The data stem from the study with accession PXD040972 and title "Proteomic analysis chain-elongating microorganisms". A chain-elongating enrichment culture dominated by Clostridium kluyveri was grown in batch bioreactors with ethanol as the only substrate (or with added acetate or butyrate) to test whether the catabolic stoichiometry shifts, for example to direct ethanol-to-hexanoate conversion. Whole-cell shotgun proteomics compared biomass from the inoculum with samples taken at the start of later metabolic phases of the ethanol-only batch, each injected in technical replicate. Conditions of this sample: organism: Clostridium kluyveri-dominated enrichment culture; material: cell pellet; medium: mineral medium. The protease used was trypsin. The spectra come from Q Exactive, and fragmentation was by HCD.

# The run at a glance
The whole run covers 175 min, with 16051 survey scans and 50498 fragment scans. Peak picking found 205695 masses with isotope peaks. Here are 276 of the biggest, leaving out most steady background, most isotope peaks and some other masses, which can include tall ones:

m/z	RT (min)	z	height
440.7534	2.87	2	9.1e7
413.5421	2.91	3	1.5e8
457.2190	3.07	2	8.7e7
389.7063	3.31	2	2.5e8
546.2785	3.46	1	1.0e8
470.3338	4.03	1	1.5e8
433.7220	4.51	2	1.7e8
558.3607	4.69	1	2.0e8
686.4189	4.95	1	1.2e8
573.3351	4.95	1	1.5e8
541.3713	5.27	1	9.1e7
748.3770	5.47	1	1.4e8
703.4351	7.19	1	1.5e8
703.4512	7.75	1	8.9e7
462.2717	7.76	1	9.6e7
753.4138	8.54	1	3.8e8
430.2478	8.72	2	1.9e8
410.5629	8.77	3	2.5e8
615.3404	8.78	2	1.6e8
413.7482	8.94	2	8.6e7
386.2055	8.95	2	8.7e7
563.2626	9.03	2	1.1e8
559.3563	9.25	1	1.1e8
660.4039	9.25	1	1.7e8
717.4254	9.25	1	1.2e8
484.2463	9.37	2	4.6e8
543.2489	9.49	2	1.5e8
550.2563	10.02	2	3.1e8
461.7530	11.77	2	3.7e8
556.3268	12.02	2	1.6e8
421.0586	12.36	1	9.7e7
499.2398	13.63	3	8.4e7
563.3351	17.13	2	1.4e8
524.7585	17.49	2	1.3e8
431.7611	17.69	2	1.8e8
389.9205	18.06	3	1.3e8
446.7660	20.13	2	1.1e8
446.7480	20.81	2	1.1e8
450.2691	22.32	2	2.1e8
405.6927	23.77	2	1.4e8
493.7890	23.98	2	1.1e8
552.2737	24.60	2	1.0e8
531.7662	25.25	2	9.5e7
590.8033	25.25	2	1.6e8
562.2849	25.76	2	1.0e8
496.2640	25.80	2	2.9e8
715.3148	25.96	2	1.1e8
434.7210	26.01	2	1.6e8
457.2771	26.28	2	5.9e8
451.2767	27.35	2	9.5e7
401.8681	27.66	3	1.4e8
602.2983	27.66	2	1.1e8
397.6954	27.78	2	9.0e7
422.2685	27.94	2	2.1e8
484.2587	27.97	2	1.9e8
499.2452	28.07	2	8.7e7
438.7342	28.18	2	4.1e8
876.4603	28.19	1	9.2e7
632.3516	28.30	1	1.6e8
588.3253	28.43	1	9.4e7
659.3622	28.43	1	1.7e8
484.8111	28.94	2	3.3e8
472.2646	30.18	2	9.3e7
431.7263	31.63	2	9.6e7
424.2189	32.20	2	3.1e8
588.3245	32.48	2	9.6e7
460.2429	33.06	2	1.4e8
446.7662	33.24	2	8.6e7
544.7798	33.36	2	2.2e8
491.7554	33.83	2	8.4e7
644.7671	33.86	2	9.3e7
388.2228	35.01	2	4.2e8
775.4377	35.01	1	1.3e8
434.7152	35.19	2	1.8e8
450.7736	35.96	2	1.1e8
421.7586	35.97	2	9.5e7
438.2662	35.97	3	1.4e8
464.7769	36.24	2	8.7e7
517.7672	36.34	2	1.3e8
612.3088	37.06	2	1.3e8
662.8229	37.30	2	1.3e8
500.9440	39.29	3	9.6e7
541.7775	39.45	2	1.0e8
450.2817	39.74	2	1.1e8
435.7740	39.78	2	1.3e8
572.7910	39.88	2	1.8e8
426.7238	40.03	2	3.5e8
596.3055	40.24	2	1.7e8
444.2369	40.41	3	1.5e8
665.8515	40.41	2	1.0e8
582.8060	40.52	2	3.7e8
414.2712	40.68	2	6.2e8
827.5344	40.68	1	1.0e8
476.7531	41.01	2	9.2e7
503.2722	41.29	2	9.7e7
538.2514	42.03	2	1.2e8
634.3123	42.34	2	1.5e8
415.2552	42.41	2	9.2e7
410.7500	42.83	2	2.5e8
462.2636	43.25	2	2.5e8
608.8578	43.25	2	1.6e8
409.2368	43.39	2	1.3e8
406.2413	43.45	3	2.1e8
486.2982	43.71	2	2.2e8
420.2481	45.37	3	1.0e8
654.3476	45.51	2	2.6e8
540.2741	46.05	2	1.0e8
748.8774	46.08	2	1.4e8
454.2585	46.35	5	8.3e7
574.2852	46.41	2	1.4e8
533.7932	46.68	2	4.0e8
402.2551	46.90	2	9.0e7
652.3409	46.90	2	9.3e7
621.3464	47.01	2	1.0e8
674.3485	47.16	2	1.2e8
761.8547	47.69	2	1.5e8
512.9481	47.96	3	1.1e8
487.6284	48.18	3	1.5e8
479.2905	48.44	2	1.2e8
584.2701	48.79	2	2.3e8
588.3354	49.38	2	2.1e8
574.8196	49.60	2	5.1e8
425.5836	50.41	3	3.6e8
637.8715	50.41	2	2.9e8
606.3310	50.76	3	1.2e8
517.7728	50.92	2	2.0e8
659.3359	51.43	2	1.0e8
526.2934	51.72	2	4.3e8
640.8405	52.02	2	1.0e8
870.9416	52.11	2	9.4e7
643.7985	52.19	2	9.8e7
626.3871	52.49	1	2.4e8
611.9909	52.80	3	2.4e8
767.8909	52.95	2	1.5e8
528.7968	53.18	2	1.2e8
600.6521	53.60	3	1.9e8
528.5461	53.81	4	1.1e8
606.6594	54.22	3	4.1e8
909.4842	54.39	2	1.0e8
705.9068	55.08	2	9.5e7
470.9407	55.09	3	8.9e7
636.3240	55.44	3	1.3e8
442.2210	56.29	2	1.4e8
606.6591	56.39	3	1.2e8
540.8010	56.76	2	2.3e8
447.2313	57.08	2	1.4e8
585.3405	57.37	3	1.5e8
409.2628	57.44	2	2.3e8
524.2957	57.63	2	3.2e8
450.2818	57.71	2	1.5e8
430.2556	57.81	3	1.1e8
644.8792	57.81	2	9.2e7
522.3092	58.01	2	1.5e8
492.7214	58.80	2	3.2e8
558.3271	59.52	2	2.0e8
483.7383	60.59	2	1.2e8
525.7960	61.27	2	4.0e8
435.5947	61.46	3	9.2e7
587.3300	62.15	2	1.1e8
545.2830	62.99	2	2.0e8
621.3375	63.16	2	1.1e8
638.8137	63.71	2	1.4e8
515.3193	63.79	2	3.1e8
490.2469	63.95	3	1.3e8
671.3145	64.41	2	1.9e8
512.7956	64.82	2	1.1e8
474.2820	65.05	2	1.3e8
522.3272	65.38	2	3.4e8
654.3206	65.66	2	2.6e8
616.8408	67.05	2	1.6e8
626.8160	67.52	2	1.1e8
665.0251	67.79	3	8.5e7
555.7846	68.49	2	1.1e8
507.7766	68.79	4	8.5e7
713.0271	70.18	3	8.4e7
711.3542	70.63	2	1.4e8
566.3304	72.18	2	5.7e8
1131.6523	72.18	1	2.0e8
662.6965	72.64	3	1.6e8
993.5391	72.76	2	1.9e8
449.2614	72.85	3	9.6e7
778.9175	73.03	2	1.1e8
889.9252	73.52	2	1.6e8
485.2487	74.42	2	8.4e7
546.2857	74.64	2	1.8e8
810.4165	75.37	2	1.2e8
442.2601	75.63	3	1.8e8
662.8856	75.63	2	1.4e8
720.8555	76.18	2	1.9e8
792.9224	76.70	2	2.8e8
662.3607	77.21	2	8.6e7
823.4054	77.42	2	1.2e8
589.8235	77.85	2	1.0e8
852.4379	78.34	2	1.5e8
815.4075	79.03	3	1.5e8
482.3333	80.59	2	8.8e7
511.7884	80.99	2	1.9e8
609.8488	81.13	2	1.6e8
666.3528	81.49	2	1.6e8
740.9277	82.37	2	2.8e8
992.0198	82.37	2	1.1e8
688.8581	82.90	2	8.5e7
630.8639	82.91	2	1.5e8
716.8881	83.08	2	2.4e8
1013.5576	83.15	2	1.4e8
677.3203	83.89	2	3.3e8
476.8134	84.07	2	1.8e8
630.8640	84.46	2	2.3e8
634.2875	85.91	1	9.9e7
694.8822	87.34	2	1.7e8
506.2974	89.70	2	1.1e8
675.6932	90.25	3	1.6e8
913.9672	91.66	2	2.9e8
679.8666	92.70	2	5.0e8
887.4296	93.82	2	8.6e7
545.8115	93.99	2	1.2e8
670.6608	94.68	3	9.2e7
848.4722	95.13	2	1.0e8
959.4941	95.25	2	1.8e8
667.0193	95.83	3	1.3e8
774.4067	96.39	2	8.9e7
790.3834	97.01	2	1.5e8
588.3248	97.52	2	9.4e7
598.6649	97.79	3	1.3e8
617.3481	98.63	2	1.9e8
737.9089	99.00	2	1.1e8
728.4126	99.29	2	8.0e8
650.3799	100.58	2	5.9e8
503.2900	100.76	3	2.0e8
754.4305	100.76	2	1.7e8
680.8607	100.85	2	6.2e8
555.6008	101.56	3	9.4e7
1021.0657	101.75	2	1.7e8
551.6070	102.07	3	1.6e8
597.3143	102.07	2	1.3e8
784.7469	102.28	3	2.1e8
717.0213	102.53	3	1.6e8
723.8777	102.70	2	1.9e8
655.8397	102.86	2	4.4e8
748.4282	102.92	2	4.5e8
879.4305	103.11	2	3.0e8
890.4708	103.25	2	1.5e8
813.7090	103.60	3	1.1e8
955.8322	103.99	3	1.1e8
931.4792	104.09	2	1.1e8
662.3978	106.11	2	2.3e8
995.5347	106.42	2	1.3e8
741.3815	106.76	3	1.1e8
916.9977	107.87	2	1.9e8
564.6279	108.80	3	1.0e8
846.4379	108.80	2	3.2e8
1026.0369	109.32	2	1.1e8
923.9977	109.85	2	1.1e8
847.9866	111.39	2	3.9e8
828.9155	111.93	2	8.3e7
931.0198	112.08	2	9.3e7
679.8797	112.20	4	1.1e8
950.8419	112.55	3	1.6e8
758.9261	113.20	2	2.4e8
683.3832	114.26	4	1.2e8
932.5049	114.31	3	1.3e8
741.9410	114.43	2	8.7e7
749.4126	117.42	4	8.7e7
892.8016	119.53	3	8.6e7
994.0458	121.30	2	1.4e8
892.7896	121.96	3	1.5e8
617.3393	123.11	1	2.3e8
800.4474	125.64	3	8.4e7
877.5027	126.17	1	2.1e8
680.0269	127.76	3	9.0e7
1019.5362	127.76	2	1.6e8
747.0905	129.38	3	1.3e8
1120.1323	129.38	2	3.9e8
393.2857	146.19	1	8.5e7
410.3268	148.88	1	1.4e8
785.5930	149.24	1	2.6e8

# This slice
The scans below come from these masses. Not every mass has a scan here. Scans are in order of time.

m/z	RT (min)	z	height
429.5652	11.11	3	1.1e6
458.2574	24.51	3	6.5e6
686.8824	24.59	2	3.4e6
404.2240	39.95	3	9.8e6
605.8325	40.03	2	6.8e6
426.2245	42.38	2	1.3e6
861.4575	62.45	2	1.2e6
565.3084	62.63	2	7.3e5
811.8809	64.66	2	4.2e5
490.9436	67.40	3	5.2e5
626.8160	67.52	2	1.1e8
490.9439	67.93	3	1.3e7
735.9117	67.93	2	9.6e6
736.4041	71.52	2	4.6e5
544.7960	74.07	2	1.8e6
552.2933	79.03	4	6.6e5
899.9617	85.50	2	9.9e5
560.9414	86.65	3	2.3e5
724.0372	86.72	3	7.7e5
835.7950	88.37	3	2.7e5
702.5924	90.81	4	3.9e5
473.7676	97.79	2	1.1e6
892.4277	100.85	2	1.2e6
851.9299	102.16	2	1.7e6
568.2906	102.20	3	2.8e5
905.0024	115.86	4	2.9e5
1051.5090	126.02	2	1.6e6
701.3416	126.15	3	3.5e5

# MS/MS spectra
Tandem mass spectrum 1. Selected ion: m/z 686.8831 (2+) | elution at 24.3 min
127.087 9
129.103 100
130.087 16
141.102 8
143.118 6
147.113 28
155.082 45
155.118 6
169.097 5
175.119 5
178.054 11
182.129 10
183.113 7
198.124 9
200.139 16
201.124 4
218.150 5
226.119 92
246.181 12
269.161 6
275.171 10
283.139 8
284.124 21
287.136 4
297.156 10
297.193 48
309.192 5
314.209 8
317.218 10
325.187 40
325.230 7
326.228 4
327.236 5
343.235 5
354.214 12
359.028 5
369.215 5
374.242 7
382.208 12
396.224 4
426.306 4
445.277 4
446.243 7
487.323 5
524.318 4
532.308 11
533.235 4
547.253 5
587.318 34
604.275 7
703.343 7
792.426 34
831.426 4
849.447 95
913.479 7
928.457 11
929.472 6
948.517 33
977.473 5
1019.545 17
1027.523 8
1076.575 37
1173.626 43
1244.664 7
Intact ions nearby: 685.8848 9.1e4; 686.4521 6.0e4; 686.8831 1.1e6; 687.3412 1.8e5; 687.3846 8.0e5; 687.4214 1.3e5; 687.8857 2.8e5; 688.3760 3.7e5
Fragment ions:
* 147.113 = y1
* 246.181 = y2
* 317.218 = y3
* 445.277 = y4
* 532.308 = y5
* 792.426 = y7
* 849.447 = y8
* 948.517 = y9
* 1019.545 = y10
* 1076.575 = y11
* 1173.626 = y12
* 587.318 = y12^2+
* 1244.664 = y13
* 200.139 = b2
* 297.193 = b3
* 354.214 = b4
* 524.318 = b6
* 129.103 = y1-H2O
* 130.087 = y1-NH3
* 182.129 = b2-H2O
* 183.113 = b2-NH3
* 127.087 = internal PG-CO
* 141.102 = internal AP-CO
* 155.082 = internal PG
* 169.097 = internal AP
* 226.119 = internal APG
* 287.136 = internal SQA
* 297.156 = internal APGA
* 325.187 = internal PGAV
* 382.208 = internal PGAVG
* 547.253 = internal PYSQA
Peptide matches:
#1 KAPGAVGPYSQAVK | confident, 99%

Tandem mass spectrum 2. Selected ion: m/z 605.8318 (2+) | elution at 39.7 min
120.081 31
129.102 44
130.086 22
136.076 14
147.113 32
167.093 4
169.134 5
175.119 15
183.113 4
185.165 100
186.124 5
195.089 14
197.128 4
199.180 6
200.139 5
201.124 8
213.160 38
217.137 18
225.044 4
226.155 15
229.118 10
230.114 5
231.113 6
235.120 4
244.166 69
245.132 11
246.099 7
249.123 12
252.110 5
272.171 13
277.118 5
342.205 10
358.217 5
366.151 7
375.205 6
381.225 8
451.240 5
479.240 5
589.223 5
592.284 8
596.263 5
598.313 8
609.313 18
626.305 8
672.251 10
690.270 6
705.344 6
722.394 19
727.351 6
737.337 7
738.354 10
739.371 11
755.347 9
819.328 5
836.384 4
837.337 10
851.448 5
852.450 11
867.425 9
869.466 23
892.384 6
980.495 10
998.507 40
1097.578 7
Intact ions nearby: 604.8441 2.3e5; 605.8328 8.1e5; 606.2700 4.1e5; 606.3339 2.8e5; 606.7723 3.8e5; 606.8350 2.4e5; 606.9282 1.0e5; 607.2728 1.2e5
Fragment ions:
* 147.113 = y1
* 244.166 = y2
* 381.225 = y3
* 609.313 = y5
* 722.394 = y6
* 869.466 = y7
* 998.507 = y8
* 1097.578 = y9
* 213.160 = b2
* 342.205 = b3
* 129.102 = y1-H2O
* 130.086 = y1-NH3
* 226.155 = y2-H2O
* 592.284 = y5-NH3
* 980.495 = y8-H2O
* 185.165 = a2
* 201.124 = internal VE-CO
* 229.118 = internal VE
* 235.120 = internal HP
* 249.123 = internal EF-CO
* 252.110 = internal NH
* 277.118 = internal EF
* 366.151 = internal NNH
* 375.205 = internal FLN
* 479.240 = internal LNNH
* 120.081 = immonium F
Peptide matches:
#1 IVEFLNNHPK | confident, 99%

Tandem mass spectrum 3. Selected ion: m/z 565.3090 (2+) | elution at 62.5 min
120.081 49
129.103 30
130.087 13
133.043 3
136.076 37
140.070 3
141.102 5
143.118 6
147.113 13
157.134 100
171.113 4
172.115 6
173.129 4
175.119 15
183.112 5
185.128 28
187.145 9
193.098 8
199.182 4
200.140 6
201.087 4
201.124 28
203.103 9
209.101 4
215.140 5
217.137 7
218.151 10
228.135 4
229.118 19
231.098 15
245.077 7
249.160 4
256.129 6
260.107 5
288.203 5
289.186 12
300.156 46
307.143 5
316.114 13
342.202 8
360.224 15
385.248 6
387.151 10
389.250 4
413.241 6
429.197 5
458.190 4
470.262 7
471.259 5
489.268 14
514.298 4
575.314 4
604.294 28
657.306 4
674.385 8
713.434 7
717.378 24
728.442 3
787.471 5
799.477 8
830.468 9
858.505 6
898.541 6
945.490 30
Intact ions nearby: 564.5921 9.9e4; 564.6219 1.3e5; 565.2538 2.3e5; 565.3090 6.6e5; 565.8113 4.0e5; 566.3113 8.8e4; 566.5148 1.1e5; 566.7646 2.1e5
Fragment ions:
* 147.113 = y1
* 218.151 = y2
* 289.186 = y3
* 360.224 = y4
* 489.268 = y5
* 604.294 = y6
* 717.378 = y7
* 830.468 = y8
* 945.490 = y9
* 185.128 = b2
* 300.156 = b3
* 413.241 = b4
* 129.103 = y1-H2O
* 130.087 = y1-NH3
* 200.140 = y2-H2O
* 201.124 = y2-NH3
* 471.259 = y5-H2O
* 157.134 = a2
* 201.087 = internal EA
* 229.118 = internal ID
* 245.077 = internal DE
* 316.114 = internal DEA
* 342.202 = internal IDL
* 387.151 = internal DEAA
* 429.197 = internal IDEA
Peptide matches:
#1 AIDLIDEAAAK | confident, 99%

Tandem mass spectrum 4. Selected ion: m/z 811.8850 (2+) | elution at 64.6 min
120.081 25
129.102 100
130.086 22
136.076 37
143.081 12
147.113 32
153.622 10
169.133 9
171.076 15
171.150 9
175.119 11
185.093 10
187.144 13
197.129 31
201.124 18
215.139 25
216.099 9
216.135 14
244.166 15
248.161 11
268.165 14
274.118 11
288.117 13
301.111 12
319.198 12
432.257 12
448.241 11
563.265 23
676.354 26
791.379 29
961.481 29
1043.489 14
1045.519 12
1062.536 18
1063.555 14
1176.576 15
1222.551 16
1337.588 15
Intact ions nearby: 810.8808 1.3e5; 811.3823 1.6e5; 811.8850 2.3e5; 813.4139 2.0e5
Fragment ions:
* 147.113 = y1
* 248.161 = y2
* 319.198 = y3
* 448.241 = y4
* 563.265 = y5
* 676.354 = y6
* 791.379 = y7
* 961.481 = y9
* 1062.536 = y10
* 1222.551 = y11
* 1337.588 = y12
* 215.139 = b2
* 129.102 = y1-H2O
* 130.086 = y1-NH3
* 1045.519 = y10-NH3
* 197.129 = b2-H2O
* 268.165 = b3-H2O
* 187.144 = a2
* 288.117 = internal TAD
Peptide matches:
#1 LTADC[Carbamidomethyl]TGLDIDEATK | confident, 99%

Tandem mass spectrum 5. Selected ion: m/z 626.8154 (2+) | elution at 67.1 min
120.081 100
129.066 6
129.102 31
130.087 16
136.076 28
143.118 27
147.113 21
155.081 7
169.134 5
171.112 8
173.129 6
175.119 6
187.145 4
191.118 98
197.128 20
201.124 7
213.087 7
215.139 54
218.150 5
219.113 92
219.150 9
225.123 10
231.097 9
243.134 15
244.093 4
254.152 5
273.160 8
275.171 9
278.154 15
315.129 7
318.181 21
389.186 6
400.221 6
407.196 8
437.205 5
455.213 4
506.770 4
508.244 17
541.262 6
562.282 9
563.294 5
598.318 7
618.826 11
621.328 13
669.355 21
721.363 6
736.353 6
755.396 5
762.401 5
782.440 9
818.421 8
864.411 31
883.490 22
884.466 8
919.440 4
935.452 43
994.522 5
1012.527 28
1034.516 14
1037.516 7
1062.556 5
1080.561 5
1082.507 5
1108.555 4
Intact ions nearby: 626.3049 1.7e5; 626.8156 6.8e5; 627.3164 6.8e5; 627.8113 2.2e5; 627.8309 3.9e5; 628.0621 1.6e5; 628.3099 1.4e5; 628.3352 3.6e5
Fragment ions:
* 147.113 = y1
* 437.205 = y3
* 508.244 = y4
* 621.328 = y5
* 736.353 = y6
* 864.411 = y8
* 935.452 = y9
* 1034.516 = y10
* 219.113 = b2
* 318.181 = b3
* 129.102 = y1-H2O
* 130.087 = y1-NH3
* 191.118 = a2
* 129.066 = internal AG
* 143.118 = internal VA-CO
* 171.112 = internal VA
* 244.093 = internal GAD
* 315.129 = internal AGAD
* 120.081 = immonium F
Peptide matches:
#1 AFVAGADIAE[Methyl]M[Oxidation]K | fairly confident, 90%

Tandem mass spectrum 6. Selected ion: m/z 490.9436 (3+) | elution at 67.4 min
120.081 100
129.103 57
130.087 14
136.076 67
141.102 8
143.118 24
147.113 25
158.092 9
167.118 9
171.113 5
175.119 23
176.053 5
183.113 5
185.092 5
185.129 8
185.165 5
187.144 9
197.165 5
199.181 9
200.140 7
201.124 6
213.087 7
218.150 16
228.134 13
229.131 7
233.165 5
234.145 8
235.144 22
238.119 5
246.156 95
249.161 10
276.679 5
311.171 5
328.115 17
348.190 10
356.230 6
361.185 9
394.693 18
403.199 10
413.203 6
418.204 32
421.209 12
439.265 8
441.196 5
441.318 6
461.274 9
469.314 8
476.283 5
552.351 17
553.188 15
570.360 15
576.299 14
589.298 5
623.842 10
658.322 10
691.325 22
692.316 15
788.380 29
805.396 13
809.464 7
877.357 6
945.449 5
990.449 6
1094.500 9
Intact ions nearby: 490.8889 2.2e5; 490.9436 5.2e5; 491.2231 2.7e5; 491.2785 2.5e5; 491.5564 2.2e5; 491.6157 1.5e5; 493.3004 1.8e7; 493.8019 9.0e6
Fragment ions:
* 147.113 = y1
* 234.145 = y2
* 348.190 = y3
* 461.274 = y4
* 576.299 = y5
* 691.325 = y6
* 788.380 = y7
* 394.693 = y7^2+
* 356.230 = b3
* 469.314 = b4
* 570.360 = b5
* 129.103 = y1-H2O
* 130.087 = y1-NH3
* 552.351 = b5-H2O
* 276.679 = b5-H2O^2+
* 439.265 = b8-H2O^2+
* 441.318 = a4
* 328.115 = internal PDD
* 441.196 = internal IPDD
Peptide matches:
#1 KLNITIPDDLNSK | confident, 99%

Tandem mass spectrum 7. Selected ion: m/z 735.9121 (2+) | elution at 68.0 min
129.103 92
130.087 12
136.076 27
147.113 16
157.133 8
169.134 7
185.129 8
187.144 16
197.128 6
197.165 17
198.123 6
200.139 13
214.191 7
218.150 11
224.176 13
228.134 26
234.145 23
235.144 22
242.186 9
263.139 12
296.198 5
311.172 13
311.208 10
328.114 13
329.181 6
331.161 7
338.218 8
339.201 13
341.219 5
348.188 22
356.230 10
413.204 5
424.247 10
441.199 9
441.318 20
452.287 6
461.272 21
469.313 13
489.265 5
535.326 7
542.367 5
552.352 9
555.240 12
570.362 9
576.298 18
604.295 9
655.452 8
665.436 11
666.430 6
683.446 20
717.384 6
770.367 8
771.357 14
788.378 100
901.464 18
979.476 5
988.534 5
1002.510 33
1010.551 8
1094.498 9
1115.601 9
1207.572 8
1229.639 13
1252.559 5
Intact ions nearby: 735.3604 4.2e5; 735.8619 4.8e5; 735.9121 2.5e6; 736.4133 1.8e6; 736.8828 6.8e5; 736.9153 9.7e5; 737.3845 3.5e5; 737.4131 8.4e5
Same neutral mass as scan 6, at another charge. Recurring here: scan 6's b4, b5, y1, y2, y3, y4, y5 and y7.
Fragment ions:
* 147.113 = y1
* 234.145 = y2
* 348.188 = y3
* 461.272 = y4
* 576.298 = y5
* 788.378 = y7
* 901.464 = y8
* 1002.510 = y9
* 1115.601 = y10
* 1229.639 = y11
* 242.186 = b2
* 356.230 = b3
* 469.313 = b4
* 570.362 = b5
* 683.446 = b6
* 1010.551 = b9
* 129.103 = y1-H2O
* 130.087 = y1-NH3
* 331.161 = y3-NH3
* 770.367 = y7-H2O
* 771.357 = y7-NH3
* 224.176 = b2-H2O
* 338.218 = b3-H2O
* 339.201 = b3-NH3
* 452.287 = b4-NH3
* 552.352 = b5-H2O
* 665.436 = b6-H2O
* 214.191 = a2
* 441.318 = a4
* 542.367 = a5
* 655.452 = a6
* 200.139 = internal LN-CO
* 228.134 = internal LN
* 311.172 = internal NIT-H2O
* 328.114 = internal PDD
* 329.181 = internal NIT
* 341.219 = internal LNI
* 441.199 = internal IPDD
* 555.240 = internal PDDLN
Peptide matches:
#1 KLNITIPDDLNSK | confident, 99%

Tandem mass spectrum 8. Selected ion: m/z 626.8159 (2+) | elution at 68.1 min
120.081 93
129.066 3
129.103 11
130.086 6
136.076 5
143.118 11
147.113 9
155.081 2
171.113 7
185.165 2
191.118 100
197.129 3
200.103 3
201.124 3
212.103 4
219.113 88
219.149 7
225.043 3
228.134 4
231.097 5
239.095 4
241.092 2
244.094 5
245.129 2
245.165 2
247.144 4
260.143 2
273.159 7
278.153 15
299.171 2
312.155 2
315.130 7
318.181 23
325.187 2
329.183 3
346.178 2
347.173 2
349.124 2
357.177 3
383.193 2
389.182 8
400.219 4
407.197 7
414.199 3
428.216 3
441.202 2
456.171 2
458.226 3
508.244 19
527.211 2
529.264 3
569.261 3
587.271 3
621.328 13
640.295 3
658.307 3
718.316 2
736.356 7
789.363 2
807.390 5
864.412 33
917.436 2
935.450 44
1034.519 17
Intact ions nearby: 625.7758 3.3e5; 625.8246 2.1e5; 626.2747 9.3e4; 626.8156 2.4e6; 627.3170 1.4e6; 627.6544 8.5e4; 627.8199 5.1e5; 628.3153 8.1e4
Same precursor as scan 5. The peaks in common include scan 5's b3, y1, y4, y5, y6, y8, y9 and y10.
Fragment ions:
* 147.113 = y1
* 508.244 = y4
* 621.328 = y5
* 736.356 = y6
* 807.390 = y7
* 864.412 = y8
* 935.450 = y9
* 1034.519 = y10
* 219.113 = b2
* 318.181 = b3
* 129.103 = y1-H2O
* 130.086 = y1-NH3
* 917.436 = y9-H2O
* 191.118 = a2
* 129.066 = internal AG
* 143.118 = internal VA-CO
* 171.113 = internal VA
* 200.103 = internal AGA
* 219.149 = internal FV-CO
* 228.134 = internal VAG
* 244.094 = internal GAD
* 247.144 = internal FV
* 299.171 = internal VAGA
* 315.130 = internal AGAD
* 357.177 = internal GADI
* 120.081 = immonium F
Peptide matches:
#1 AFVAGADIAE[Methyl]M[Oxidation]K | fairly confident, 90%

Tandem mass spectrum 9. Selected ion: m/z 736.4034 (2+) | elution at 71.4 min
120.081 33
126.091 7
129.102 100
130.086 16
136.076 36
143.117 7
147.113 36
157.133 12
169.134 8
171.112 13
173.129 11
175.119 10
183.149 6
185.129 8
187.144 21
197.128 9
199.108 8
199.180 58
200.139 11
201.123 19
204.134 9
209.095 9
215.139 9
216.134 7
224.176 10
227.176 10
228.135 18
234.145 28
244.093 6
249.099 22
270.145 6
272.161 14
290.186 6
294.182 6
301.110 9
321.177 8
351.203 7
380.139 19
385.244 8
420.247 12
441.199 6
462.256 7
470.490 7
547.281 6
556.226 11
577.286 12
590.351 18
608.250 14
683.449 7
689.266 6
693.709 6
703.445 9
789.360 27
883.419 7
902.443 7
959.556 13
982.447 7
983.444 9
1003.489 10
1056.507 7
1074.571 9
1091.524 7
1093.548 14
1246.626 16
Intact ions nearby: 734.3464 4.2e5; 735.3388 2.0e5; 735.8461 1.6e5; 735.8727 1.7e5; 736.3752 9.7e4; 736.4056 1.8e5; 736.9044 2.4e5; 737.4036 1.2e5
Compared with scan 7, this peptide measures about 0.98 Da heavier. Shared peaks include scan 7's b6, y1 and y2. Shifted by that mass: scan 7's y4 to 462.256, y5 to 577.286, y7 to 789.360, y8 to 902.443, y9 to 1003.489.
Fragment ions:
* 147.113 = y1
* 234.145 = y2
* 462.256 = y4
* 577.286 = y5
* 789.360 = y7
* 902.443 = y8
* 1003.489 = y9
* 683.449 = b6
* 129.102 = y1-H2O
* 130.086 = y1-NH3
* 216.134 = y2-H2O
* 224.176 = b2-H2O
Peptide matches:
#1 KLNITIPDDLN[Deamidated]SK | confident, 98%

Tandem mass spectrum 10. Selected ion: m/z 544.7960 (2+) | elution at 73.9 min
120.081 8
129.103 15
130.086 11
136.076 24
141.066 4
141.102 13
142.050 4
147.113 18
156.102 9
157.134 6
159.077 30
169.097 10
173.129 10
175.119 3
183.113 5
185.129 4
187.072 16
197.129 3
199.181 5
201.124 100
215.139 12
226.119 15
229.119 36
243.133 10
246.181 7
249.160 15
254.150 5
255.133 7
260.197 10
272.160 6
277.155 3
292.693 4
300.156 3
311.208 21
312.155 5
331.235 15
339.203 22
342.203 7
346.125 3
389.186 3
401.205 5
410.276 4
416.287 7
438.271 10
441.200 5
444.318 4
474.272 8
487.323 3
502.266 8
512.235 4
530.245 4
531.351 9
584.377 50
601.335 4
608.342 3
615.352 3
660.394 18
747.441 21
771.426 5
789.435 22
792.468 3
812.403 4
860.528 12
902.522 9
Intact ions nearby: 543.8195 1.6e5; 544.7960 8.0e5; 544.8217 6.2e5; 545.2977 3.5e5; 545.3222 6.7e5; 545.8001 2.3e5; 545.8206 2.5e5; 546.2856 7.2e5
Fragment ions:
* 147.113 = y1
* 260.197 = y2
* 331.235 = y3
* 444.318 = y4
* 531.351 = y5
* 660.394 = y6
* 789.435 = y7
* 902.522 = y8
* 187.072 = b2
* 300.156 = b3
* 129.103 = y1-H2O
* 130.086 = y1-NH3
* 771.426 = y7-H2O
* 159.077 = a2
* 272.160 = a3
* 346.125 = internal EES
* 401.205 = internal ESIA
Peptide matches:
#1 N[Deamidated]ALEESIALK | confident, 98%

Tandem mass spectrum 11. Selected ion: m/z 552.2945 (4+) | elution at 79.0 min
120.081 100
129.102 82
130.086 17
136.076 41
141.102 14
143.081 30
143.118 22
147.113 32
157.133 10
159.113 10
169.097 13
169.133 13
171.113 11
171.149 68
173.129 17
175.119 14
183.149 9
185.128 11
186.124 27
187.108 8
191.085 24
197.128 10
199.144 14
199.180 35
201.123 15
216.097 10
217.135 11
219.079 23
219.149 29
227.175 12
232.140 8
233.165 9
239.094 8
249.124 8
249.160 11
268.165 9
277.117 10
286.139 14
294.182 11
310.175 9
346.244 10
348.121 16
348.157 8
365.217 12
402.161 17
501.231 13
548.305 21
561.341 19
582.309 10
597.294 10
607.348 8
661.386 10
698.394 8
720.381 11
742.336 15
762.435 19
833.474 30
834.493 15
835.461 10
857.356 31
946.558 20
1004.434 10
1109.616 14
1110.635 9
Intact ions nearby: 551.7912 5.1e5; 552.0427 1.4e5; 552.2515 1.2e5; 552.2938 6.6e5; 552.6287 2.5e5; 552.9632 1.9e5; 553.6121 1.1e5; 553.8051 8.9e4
Fragment ions:
* 147.113 = y1
* 294.182 = y2
* 365.217 = y3
* 561.341 = y5
* 698.394 = y6
* 835.461 = y7
* 216.097 = b2
* 402.161 = b4
* 501.231 = b5
* 129.102 = y1-H2O
* 130.086 = y1-NH3
* 597.294 = b6-NH3
* 268.165 = internal PVA
* 286.139 = internal DAV
* 120.081 = immonium F
Peptide matches:
#1 NTDAVLIIGSNAAEHHPVAFK as its M+2 isotope | fairly confident, 90%

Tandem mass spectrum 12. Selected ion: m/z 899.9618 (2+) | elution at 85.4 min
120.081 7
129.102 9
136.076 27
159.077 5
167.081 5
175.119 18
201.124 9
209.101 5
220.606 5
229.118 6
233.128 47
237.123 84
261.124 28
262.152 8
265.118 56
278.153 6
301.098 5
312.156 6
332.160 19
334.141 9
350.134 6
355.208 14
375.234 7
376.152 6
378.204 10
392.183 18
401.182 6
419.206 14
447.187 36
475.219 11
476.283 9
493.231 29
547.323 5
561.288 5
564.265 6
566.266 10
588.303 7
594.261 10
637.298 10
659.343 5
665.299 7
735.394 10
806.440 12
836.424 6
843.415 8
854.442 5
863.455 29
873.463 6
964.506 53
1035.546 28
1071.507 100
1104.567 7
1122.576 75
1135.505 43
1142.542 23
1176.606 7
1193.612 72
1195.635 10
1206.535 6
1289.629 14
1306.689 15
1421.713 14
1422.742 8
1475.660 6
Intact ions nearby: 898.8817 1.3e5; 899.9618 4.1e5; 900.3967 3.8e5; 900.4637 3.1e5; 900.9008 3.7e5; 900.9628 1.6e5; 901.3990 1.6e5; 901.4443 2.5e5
Fragment ions:
* 175.119 = y1
* 262.152 = y2
* 375.234 = y3
* 476.283 = y4
* 547.323 = y5
* 735.394 = y7
* 806.440 = y8
* 863.455 = y9
* 964.506 = y10
* 1035.546 = y11
* 1122.576 = y12
* 1193.612 = y13
* 1306.689 = y14
* 1421.713 = y15
* 265.118 = b2
* 378.204 = b3
* 493.231 = b4
* 1104.567 = y12-H2O
* 1176.606 = y13-NH3
* 475.219 = b4-H2O
* 588.303 = b5-H2O
* 659.343 = b6-H2O
* 237.123 = a2
* 159.077 = internal AS
* 201.124 = internal IS
* 229.118 = internal LD
* 392.183 = internal YLD
* 136.076 = immonium Y
Peptide matches:
#1 TYLDIASATGASTATISR | confident, 99%

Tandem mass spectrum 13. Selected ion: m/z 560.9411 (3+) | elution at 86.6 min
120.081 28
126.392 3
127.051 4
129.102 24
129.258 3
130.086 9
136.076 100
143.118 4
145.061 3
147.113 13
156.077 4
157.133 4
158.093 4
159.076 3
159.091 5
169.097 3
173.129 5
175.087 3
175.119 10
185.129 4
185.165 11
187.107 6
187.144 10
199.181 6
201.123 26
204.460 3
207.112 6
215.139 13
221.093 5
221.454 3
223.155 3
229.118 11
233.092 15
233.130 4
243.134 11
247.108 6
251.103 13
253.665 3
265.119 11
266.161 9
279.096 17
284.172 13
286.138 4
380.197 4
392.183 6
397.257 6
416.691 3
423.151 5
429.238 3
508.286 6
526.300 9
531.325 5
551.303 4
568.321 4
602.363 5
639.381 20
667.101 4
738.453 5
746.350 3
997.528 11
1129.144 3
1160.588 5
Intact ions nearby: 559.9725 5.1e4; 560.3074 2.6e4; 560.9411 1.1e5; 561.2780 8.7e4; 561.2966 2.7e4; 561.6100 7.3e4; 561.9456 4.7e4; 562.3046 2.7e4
Fragment ions:
* 147.113 = y1
* 284.172 = y2
* 397.257 = y3
* 526.300 = y4
* 639.381 = y5
* 738.453 = y6
* 997.528 = y9
* 1160.588 = y10
* 279.096 = b2
* 392.183 = b3
* 129.102 = y1-H2O
* 130.086 = y1-NH3
* 266.161 = y2-H2O
* 508.286 = y4-H2O
* 251.103 = a2
* 127.051 = internal GS-H2O
* 145.061 = internal GS
* 201.123 = internal DL-CO
* 215.139 = internal LE-CO
* 221.093 = internal YG
* 229.118 = internal DL
* 243.134 = internal LE
* 423.151 = internal YGSD
* 136.076 = immonium Y
Peptide matches:
#1 YDLEYGSDVLQ[Deamidated]IHK | confident, 99%

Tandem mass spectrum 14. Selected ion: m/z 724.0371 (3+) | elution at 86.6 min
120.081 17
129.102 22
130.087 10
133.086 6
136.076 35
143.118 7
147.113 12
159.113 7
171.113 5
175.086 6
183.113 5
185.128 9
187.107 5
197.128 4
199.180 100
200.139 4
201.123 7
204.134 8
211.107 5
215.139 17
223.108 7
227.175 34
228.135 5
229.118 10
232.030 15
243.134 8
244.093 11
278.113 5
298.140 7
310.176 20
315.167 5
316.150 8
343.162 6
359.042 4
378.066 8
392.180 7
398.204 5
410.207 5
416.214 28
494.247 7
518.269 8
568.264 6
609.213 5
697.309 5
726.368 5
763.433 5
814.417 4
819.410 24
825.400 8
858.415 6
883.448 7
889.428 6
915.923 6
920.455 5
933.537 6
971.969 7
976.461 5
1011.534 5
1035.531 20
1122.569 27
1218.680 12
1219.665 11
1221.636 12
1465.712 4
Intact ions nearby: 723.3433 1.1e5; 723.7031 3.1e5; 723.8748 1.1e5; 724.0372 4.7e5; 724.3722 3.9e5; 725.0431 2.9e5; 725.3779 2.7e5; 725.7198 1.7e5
Fragment ions:
* 147.113 = y1
* 310.176 = y2
* 568.264 = y4
* 697.309 = y5
* 825.400 = y6
* 1035.531 = y8
* 518.269 = y8^2+
* 1122.569 = y9
* 1221.636 = y10
* 971.969 = y16^2+
* 227.175 = b2
* 129.102 = y1-H2O
* 130.087 = y1-NH3
* 211.107 = y3-H2O^2+
* 199.180 = a2
* 159.113 = internal VS-CO
* 187.107 = internal VS
* 201.123 = internal ID-CO
* 229.118 = internal ID
* 244.093 = internal NE
* 278.113 = internal YN
* 298.140 = internal IDS-H2O
* 316.150 = internal IDS
* 343.162 = internal NEV
* 726.368 = internal PIKEEE
* 136.076 = immonium Y
Peptide matches:
#1 LIIDSYNEVSPIKEEEYK as its M+1 isotope | fairly confident, 90%
#2 LIIDSYN[Deamidated]EVSPIKEEEYK | doubtful, 5%
Deamidation and a 13C precursor both add about 1 Da.

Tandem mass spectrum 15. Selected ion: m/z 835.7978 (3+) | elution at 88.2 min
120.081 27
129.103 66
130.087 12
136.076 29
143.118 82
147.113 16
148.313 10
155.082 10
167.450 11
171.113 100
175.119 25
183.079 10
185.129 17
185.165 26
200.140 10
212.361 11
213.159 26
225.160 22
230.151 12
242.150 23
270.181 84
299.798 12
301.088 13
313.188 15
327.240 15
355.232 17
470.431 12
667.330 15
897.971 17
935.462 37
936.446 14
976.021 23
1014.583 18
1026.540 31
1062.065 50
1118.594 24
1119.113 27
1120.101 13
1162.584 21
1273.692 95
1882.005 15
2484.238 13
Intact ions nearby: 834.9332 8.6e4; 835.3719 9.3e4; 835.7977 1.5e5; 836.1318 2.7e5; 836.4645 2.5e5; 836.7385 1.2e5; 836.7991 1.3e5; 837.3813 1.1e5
Fragment ions:
* 175.119 = y1
* 935.462 = y8
* 1273.692 = y11
* 897.971 = y15^2+
* 976.021 = y17^2+
* 1026.540 = y18^2+
* 1062.065 = y19^2+
* 1118.594 = y20^2+
* 171.113 = b2
* 270.181 = b3
* 143.118 = a2
* 185.129 = internal LA
* 185.165 = internal VL-CO
* 213.159 = internal VL
* 230.151 = internal TK
* 120.081 = immonium F
* 136.076 = immonium Y
Peptide matches:
#1 AVVLATGVEYTKPLKGEQEFLGR | fairly confident, 90%

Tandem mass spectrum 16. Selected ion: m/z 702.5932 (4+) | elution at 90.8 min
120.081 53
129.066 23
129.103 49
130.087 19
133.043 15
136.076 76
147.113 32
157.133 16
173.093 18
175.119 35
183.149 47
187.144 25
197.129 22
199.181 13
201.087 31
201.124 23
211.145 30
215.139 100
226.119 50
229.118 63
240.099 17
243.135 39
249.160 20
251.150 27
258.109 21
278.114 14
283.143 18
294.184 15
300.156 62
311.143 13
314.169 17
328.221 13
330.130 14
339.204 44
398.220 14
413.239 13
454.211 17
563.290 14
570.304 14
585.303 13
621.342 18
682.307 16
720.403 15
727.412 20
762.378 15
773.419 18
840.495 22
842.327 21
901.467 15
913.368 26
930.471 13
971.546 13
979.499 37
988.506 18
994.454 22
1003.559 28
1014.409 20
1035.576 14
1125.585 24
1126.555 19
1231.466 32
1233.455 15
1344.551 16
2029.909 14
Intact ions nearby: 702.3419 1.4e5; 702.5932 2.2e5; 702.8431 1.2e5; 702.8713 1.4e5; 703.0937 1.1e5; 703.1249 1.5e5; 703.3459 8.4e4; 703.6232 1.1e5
Fragment ions:
* 147.113 = y1
* 294.184 = y2
* 454.211 = y3
* 682.307 = y5
* 842.327 = y6
* 913.368 = y7
* 1014.409 = y8
* 1231.466 = y10
* 1344.551 = y11
* 243.135 = b2
* 314.169 = b3
* 129.103 = y1-H2O
* 130.087 = y1-NH3
* 215.139 = a2
* 330.130 = internal EAE
* 398.220 = internal IFH
* 120.081 = immonium F
* 133.043 = immonium C(cam)
Peptide matches:
#1 IEAEIFHIGNKPIIGC[Carbamidomethyl]TAC[Carbamidomethyl]NNC[Carbamidomethyl]FK as its M+1 isotope | fairly confident, 85%

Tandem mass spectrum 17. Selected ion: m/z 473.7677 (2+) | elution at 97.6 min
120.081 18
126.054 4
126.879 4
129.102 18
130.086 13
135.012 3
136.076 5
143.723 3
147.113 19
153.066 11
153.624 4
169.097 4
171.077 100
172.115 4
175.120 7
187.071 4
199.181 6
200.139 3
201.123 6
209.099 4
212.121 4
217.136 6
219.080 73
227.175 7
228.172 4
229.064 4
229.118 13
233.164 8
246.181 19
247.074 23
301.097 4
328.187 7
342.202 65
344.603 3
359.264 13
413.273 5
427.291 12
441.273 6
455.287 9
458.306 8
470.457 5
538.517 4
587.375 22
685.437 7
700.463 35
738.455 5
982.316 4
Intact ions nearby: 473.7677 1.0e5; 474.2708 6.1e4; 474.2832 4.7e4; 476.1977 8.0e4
Fragment ions:
* 147.113 = y1
* 246.181 = y2
* 359.264 = y3
* 587.375 = y5
* 700.463 = y6
* 247.074 = b2
* 129.102 = y1-H2O
* 130.086 = y1-NH3
* 228.172 = y2-H2O
* 229.064 = b2-H2O
* 219.080 = a2
* 328.187 = internal DLV
* 342.202 = internal LLD
* 441.273 = internal LDLV
* 455.287 = internal LLDL
Peptide matches:
#1 DMLLDLVK | fairly confident, 85%

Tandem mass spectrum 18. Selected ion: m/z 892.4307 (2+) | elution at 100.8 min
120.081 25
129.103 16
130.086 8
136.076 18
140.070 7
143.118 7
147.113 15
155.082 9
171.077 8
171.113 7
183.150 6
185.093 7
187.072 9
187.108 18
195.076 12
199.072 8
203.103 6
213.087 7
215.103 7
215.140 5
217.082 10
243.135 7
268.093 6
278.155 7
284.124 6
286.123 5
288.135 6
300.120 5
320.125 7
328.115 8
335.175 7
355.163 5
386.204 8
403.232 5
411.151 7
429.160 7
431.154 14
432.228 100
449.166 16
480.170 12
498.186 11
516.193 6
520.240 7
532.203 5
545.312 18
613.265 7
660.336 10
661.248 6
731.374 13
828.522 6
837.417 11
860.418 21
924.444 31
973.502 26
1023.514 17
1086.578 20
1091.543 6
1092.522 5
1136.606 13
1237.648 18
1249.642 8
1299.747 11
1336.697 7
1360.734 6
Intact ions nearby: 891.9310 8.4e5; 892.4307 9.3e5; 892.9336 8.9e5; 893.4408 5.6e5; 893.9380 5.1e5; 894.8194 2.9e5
Fragment ions:
* 147.113 = y1
* 278.155 = y2
* 335.175 = y3
* 432.228 = y4
* 545.312 = y5
* 660.336 = y6
* 731.374 = y7
* 860.418 = y8
* 973.502 = y9
* 1086.578 = y10
* 1249.642 = y11
* 1336.697 = y12
* 129.103 = y1-H2O
* 130.086 = y1-NH3
* 213.087 = b2-H2O
* 328.115 = b3-H2O
* 429.160 = b4-H2O
* 516.193 = b5-H2O
* 203.103 = a2
* 155.082 = internal PG
* 187.072 = internal AD
* 199.072 = internal TD-H2O
* 215.140 = internal IE-CO
* 217.082 = internal TD
* 243.135 = internal IE
* 286.123 = internal PGM
* 136.076 = immonium Y
Peptide matches:
#1 ETDTSYLIEADLPGMK as its M+1 isotope | confident, 99%

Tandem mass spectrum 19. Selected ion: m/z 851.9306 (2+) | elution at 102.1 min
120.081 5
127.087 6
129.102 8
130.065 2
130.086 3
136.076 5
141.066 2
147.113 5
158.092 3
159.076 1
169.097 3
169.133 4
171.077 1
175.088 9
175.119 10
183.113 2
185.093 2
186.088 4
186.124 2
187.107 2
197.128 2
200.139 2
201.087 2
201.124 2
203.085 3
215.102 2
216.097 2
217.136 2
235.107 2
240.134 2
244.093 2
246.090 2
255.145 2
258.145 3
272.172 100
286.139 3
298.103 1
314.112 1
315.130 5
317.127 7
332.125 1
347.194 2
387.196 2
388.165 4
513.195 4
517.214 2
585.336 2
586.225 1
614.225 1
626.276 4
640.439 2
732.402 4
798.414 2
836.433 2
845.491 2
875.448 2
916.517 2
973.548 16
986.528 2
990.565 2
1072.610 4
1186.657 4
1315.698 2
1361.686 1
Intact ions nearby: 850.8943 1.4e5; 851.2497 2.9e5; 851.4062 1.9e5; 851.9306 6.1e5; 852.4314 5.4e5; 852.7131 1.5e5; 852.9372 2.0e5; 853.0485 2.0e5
Fragment ions:
* 175.119 = y1
* 272.172 = y2
* 387.196 = y3
* 585.336 = y5
* 732.402 = y6
* 845.491 = y7
* 916.517 = y8
* 973.548 = y9
* 1072.610 = y10
* 1186.657 = y11
* 1315.698 = y12
* 203.085 = b2
* 317.127 = b3
* 388.165 = b4
* 158.092 = y1-NH3
* 255.145 = y2-NH3
* 614.225 = b6-NH3
* 175.088 = a2
* 186.088 = internal NA
* 187.107 = internal VD-CO
* 201.087 = internal AE
* 215.102 = internal VD
* 216.097 = internal EN-CO
* 244.093 = internal EN
* 246.090 = internal MN
* 315.130 = internal NAE
* 120.081 = immonium F
Peptide matches:
#1 AMNAENVGALFVVDPR | confident, 99%

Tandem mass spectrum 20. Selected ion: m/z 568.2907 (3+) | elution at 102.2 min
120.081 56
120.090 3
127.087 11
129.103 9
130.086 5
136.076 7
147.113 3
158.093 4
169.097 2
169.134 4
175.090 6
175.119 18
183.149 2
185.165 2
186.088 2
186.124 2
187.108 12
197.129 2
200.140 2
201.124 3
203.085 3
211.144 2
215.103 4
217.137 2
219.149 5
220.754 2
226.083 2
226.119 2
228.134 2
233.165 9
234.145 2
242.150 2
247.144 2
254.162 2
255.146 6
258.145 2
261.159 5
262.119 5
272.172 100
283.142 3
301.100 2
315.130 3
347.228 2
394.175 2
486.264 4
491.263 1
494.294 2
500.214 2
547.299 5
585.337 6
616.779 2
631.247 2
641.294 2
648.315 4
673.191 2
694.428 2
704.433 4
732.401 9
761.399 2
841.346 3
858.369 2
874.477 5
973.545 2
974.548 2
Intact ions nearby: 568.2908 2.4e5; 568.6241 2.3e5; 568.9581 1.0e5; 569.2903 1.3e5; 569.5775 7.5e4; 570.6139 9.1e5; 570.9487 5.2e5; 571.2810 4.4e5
The same neutral mass as scan 19, in a different charge state and at about the same time. The peaks in common include that scan's b2, y1, y2, y5, y6 and y9.
Fragment ions:
* 175.119 = y1
* 272.172 = y2
* 486.264 = y4
* 585.337 = y5
* 732.401 = y6
* 973.545 = y9
* 203.085 = b2
* 631.247 = b6
* 858.369 = b9
* 158.093 = y1-NH3
* 254.162 = y2-H2O
* 255.146 = y2-NH3
* 841.346 = b9-NH3
* 175.090 = a2
* 186.088 = internal NA
* 187.108 = internal VD-CO
* 215.103 = internal VD
* 219.149 = internal FV-CO
* 228.134 = internal VGA
* 233.165 = internal LF-CO
* 242.150 = internal GAL
* 247.144 = internal FV
* 261.159 = internal LF
* 315.130 = internal NAE
* 120.081 = immonium F
* 974.548 = y9 iso1
Peptide matches:
#1 AMNAENVGALFVVDPR | confident, 99%

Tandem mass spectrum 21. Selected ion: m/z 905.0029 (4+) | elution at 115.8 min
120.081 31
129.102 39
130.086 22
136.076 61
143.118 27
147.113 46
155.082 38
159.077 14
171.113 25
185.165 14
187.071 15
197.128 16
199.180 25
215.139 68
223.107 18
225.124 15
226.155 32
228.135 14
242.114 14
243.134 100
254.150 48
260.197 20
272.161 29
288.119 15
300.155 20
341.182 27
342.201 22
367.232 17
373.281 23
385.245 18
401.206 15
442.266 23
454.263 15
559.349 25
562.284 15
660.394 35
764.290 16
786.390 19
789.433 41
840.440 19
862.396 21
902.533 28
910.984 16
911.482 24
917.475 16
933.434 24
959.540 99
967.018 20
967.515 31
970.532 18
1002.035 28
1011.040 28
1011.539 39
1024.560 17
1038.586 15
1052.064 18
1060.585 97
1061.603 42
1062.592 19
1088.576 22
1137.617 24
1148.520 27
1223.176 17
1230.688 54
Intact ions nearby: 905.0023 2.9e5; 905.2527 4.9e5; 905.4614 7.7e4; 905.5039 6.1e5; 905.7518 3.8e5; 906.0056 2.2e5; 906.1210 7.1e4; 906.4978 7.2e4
Fragment ions:
* 147.113 = y1
* 260.197 = y2
* 373.281 = y3
* 559.349 = y5
* 660.394 = y6
* 789.433 = y7
* 902.533 = y8
* 959.540 = y9
* 1060.585 = y10
* 1230.688 = y12
* 243.134 = b2
* 342.201 = b3
* 910.984 = b16^2+
* 967.515 = b17^2+
* 1011.040 = b18^2+
* 1137.617 = b21^2+
* 129.102 = y1-H2O
* 130.086 = y1-NH3
* 225.124 = b2-H2O
* 1002.035 = b18-H2O^2+
* 215.139 = a2
* 143.118 = internal GI-CO
* 155.082 = internal PG
* 159.077 = internal TG
* 171.113 = internal GI
* 187.071 = internal EG
* 197.128 = internal VP
* 242.114 = internal SPG
* 254.150 = internal PGV
* 272.161 = internal GIT
* 288.119 = internal ETG
* 300.155 = internal EGI
* 341.182 = internal PDK
* 367.232 = internal PGVL
* 385.245 = internal LGIT
* 401.206 = internal TGIE
* 454.263 = internal PDKI
* 911.482 = b16^2+ iso1
* 1011.539 = b18^2+ iso1
Peptide matches:
#1 ELVPDKIDEGIRPVC[Carbamidomethyl]VISPGVLGITGIETGEIIK | fairly confident, 90%

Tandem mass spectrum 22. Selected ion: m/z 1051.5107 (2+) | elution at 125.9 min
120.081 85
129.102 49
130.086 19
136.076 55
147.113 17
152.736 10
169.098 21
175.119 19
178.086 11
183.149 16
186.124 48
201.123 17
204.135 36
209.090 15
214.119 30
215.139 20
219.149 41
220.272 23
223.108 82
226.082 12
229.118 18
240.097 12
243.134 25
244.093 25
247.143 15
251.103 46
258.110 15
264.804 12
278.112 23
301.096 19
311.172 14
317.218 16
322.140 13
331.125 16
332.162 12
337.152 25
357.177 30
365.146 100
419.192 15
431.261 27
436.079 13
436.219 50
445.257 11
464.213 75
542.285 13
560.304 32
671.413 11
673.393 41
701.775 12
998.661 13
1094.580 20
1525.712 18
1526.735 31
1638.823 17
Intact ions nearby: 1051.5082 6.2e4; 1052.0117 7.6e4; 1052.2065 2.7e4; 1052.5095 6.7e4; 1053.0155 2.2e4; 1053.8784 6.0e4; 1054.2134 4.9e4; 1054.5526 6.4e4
Fragment ions:
* 147.113 = y1
* 204.135 = y2
* 317.218 = y3
* 431.261 = y4
* 560.304 = y5
* 673.393 = y6
* 1525.712 = y13
* 1638.823 = y14
* 251.103 = b2
* 365.146 = b3
* 464.213 = b4
* 129.102 = y1-H2O
* 130.086 = y1-NH3
* 186.124 = y2-H2O
* 542.285 = y5-H2O
* 223.108 = a2
* 337.152 = a3
* 436.219 = a4
* 214.119 = internal NV
* 215.139 = internal EI-CO
* 226.082 = internal NE-H2O
* 243.134 = internal EI
* 244.093 = internal NE
* 278.112 = internal YN
* 357.177 = internal NEI
* 136.076 = immonium Y
Peptide matches:
#1 SYNVIYSDMNEILENIGK | confident, 99%

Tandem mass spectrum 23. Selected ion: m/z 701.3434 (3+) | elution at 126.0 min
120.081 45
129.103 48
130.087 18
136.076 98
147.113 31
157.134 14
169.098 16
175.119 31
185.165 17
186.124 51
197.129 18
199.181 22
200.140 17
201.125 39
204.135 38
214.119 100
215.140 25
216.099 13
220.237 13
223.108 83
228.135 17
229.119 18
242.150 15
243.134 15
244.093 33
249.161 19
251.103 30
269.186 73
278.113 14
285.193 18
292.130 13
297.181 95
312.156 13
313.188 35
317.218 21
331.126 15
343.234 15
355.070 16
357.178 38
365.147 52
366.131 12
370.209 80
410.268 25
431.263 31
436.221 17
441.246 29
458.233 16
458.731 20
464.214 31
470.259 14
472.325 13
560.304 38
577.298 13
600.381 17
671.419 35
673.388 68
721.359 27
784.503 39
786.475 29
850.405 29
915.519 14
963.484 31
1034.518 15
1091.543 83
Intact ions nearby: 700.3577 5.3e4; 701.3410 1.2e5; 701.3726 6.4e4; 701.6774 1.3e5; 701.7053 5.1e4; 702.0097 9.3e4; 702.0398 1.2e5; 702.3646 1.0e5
Same neutral mass as scan 22, at another charge and at about the same time. The peaks in common include scan 22's b3, b4, y1, y2, y3, y4, y5 and y6.
Fragment ions:
* 147.113 = y1
* 204.135 = y2
* 317.218 = y3
* 431.263 = y4
* 560.304 = y5
* 673.388 = y6
* 786.475 = y7
* 915.519 = y8
* 251.103 = b2
* 365.147 = b3
* 464.214 = b4
* 577.298 = b5
* 129.103 = y1-H2O
* 130.087 = y1-NH3
* 186.124 = y2-H2O
* 223.108 = a2
* 436.221 = a4
* 357.178 = internal NEI
* 366.131 = internal YSD
* 470.259 = internal NEIL
* 136.076 = immonium Y
Peptide matches:
#1 SYNVIYSDMNEILENIGK | confident, 99%

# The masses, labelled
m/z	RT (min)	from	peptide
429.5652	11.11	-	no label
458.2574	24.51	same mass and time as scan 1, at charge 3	KAPGAVGPYSQAVK
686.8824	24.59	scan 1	KAPGAVGPYSQAVK
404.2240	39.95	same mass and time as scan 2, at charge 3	IVEFLNNHPK
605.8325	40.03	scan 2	IVEFLNNHPK
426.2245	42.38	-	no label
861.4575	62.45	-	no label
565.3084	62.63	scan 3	AIDLIDEAAAK
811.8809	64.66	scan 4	LTADC[Carbamidomethyl]TGLDIDEATK
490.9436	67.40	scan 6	KLNITIPDDLNSK
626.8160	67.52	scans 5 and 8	AFVAGADIAE[Methyl]M[Oxidation]K
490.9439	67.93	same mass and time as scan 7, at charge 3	KLNITIPDDLNSK
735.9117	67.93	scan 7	KLNITIPDDLNSK
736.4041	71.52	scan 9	KLNITIPDDLN[Deamidated]SK
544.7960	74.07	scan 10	N[Deamidated]ALEESIALK
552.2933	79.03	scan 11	NTDAVLIIGSNAAEHHPVAFK as its M+2 isotope
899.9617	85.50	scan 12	TYLDIASATGASTATISR
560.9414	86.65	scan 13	YDLEYGSDVLQ[Deamidated]IHK
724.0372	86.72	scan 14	LIIDSYNEVSPIKEEEYK as its M+1 isotope
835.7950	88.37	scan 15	AVVLATGVEYTKPLKGEQEFLGR
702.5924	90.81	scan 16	IEAEIFHIGNKPIIGC[Carbamidomethyl]TAC[Carbamidomethyl]NNC[Carbamidomethyl]FK as its M+1 isotope
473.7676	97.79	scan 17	DMLLDLVK
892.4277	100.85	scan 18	ETDTSYLIEADLPGMK as its M+1 isotope
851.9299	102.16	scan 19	AMNAENVGALFVVDPR
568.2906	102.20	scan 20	AMNAENVGALFVVDPR
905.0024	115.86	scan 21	ELVPDKIDEGIRPVC[Carbamidomethyl]VISPGVLGITGIETGEIIK
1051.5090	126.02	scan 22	SYNVIYSDMNEILENIGK
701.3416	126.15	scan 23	SYNVIYSDMNEILENIGK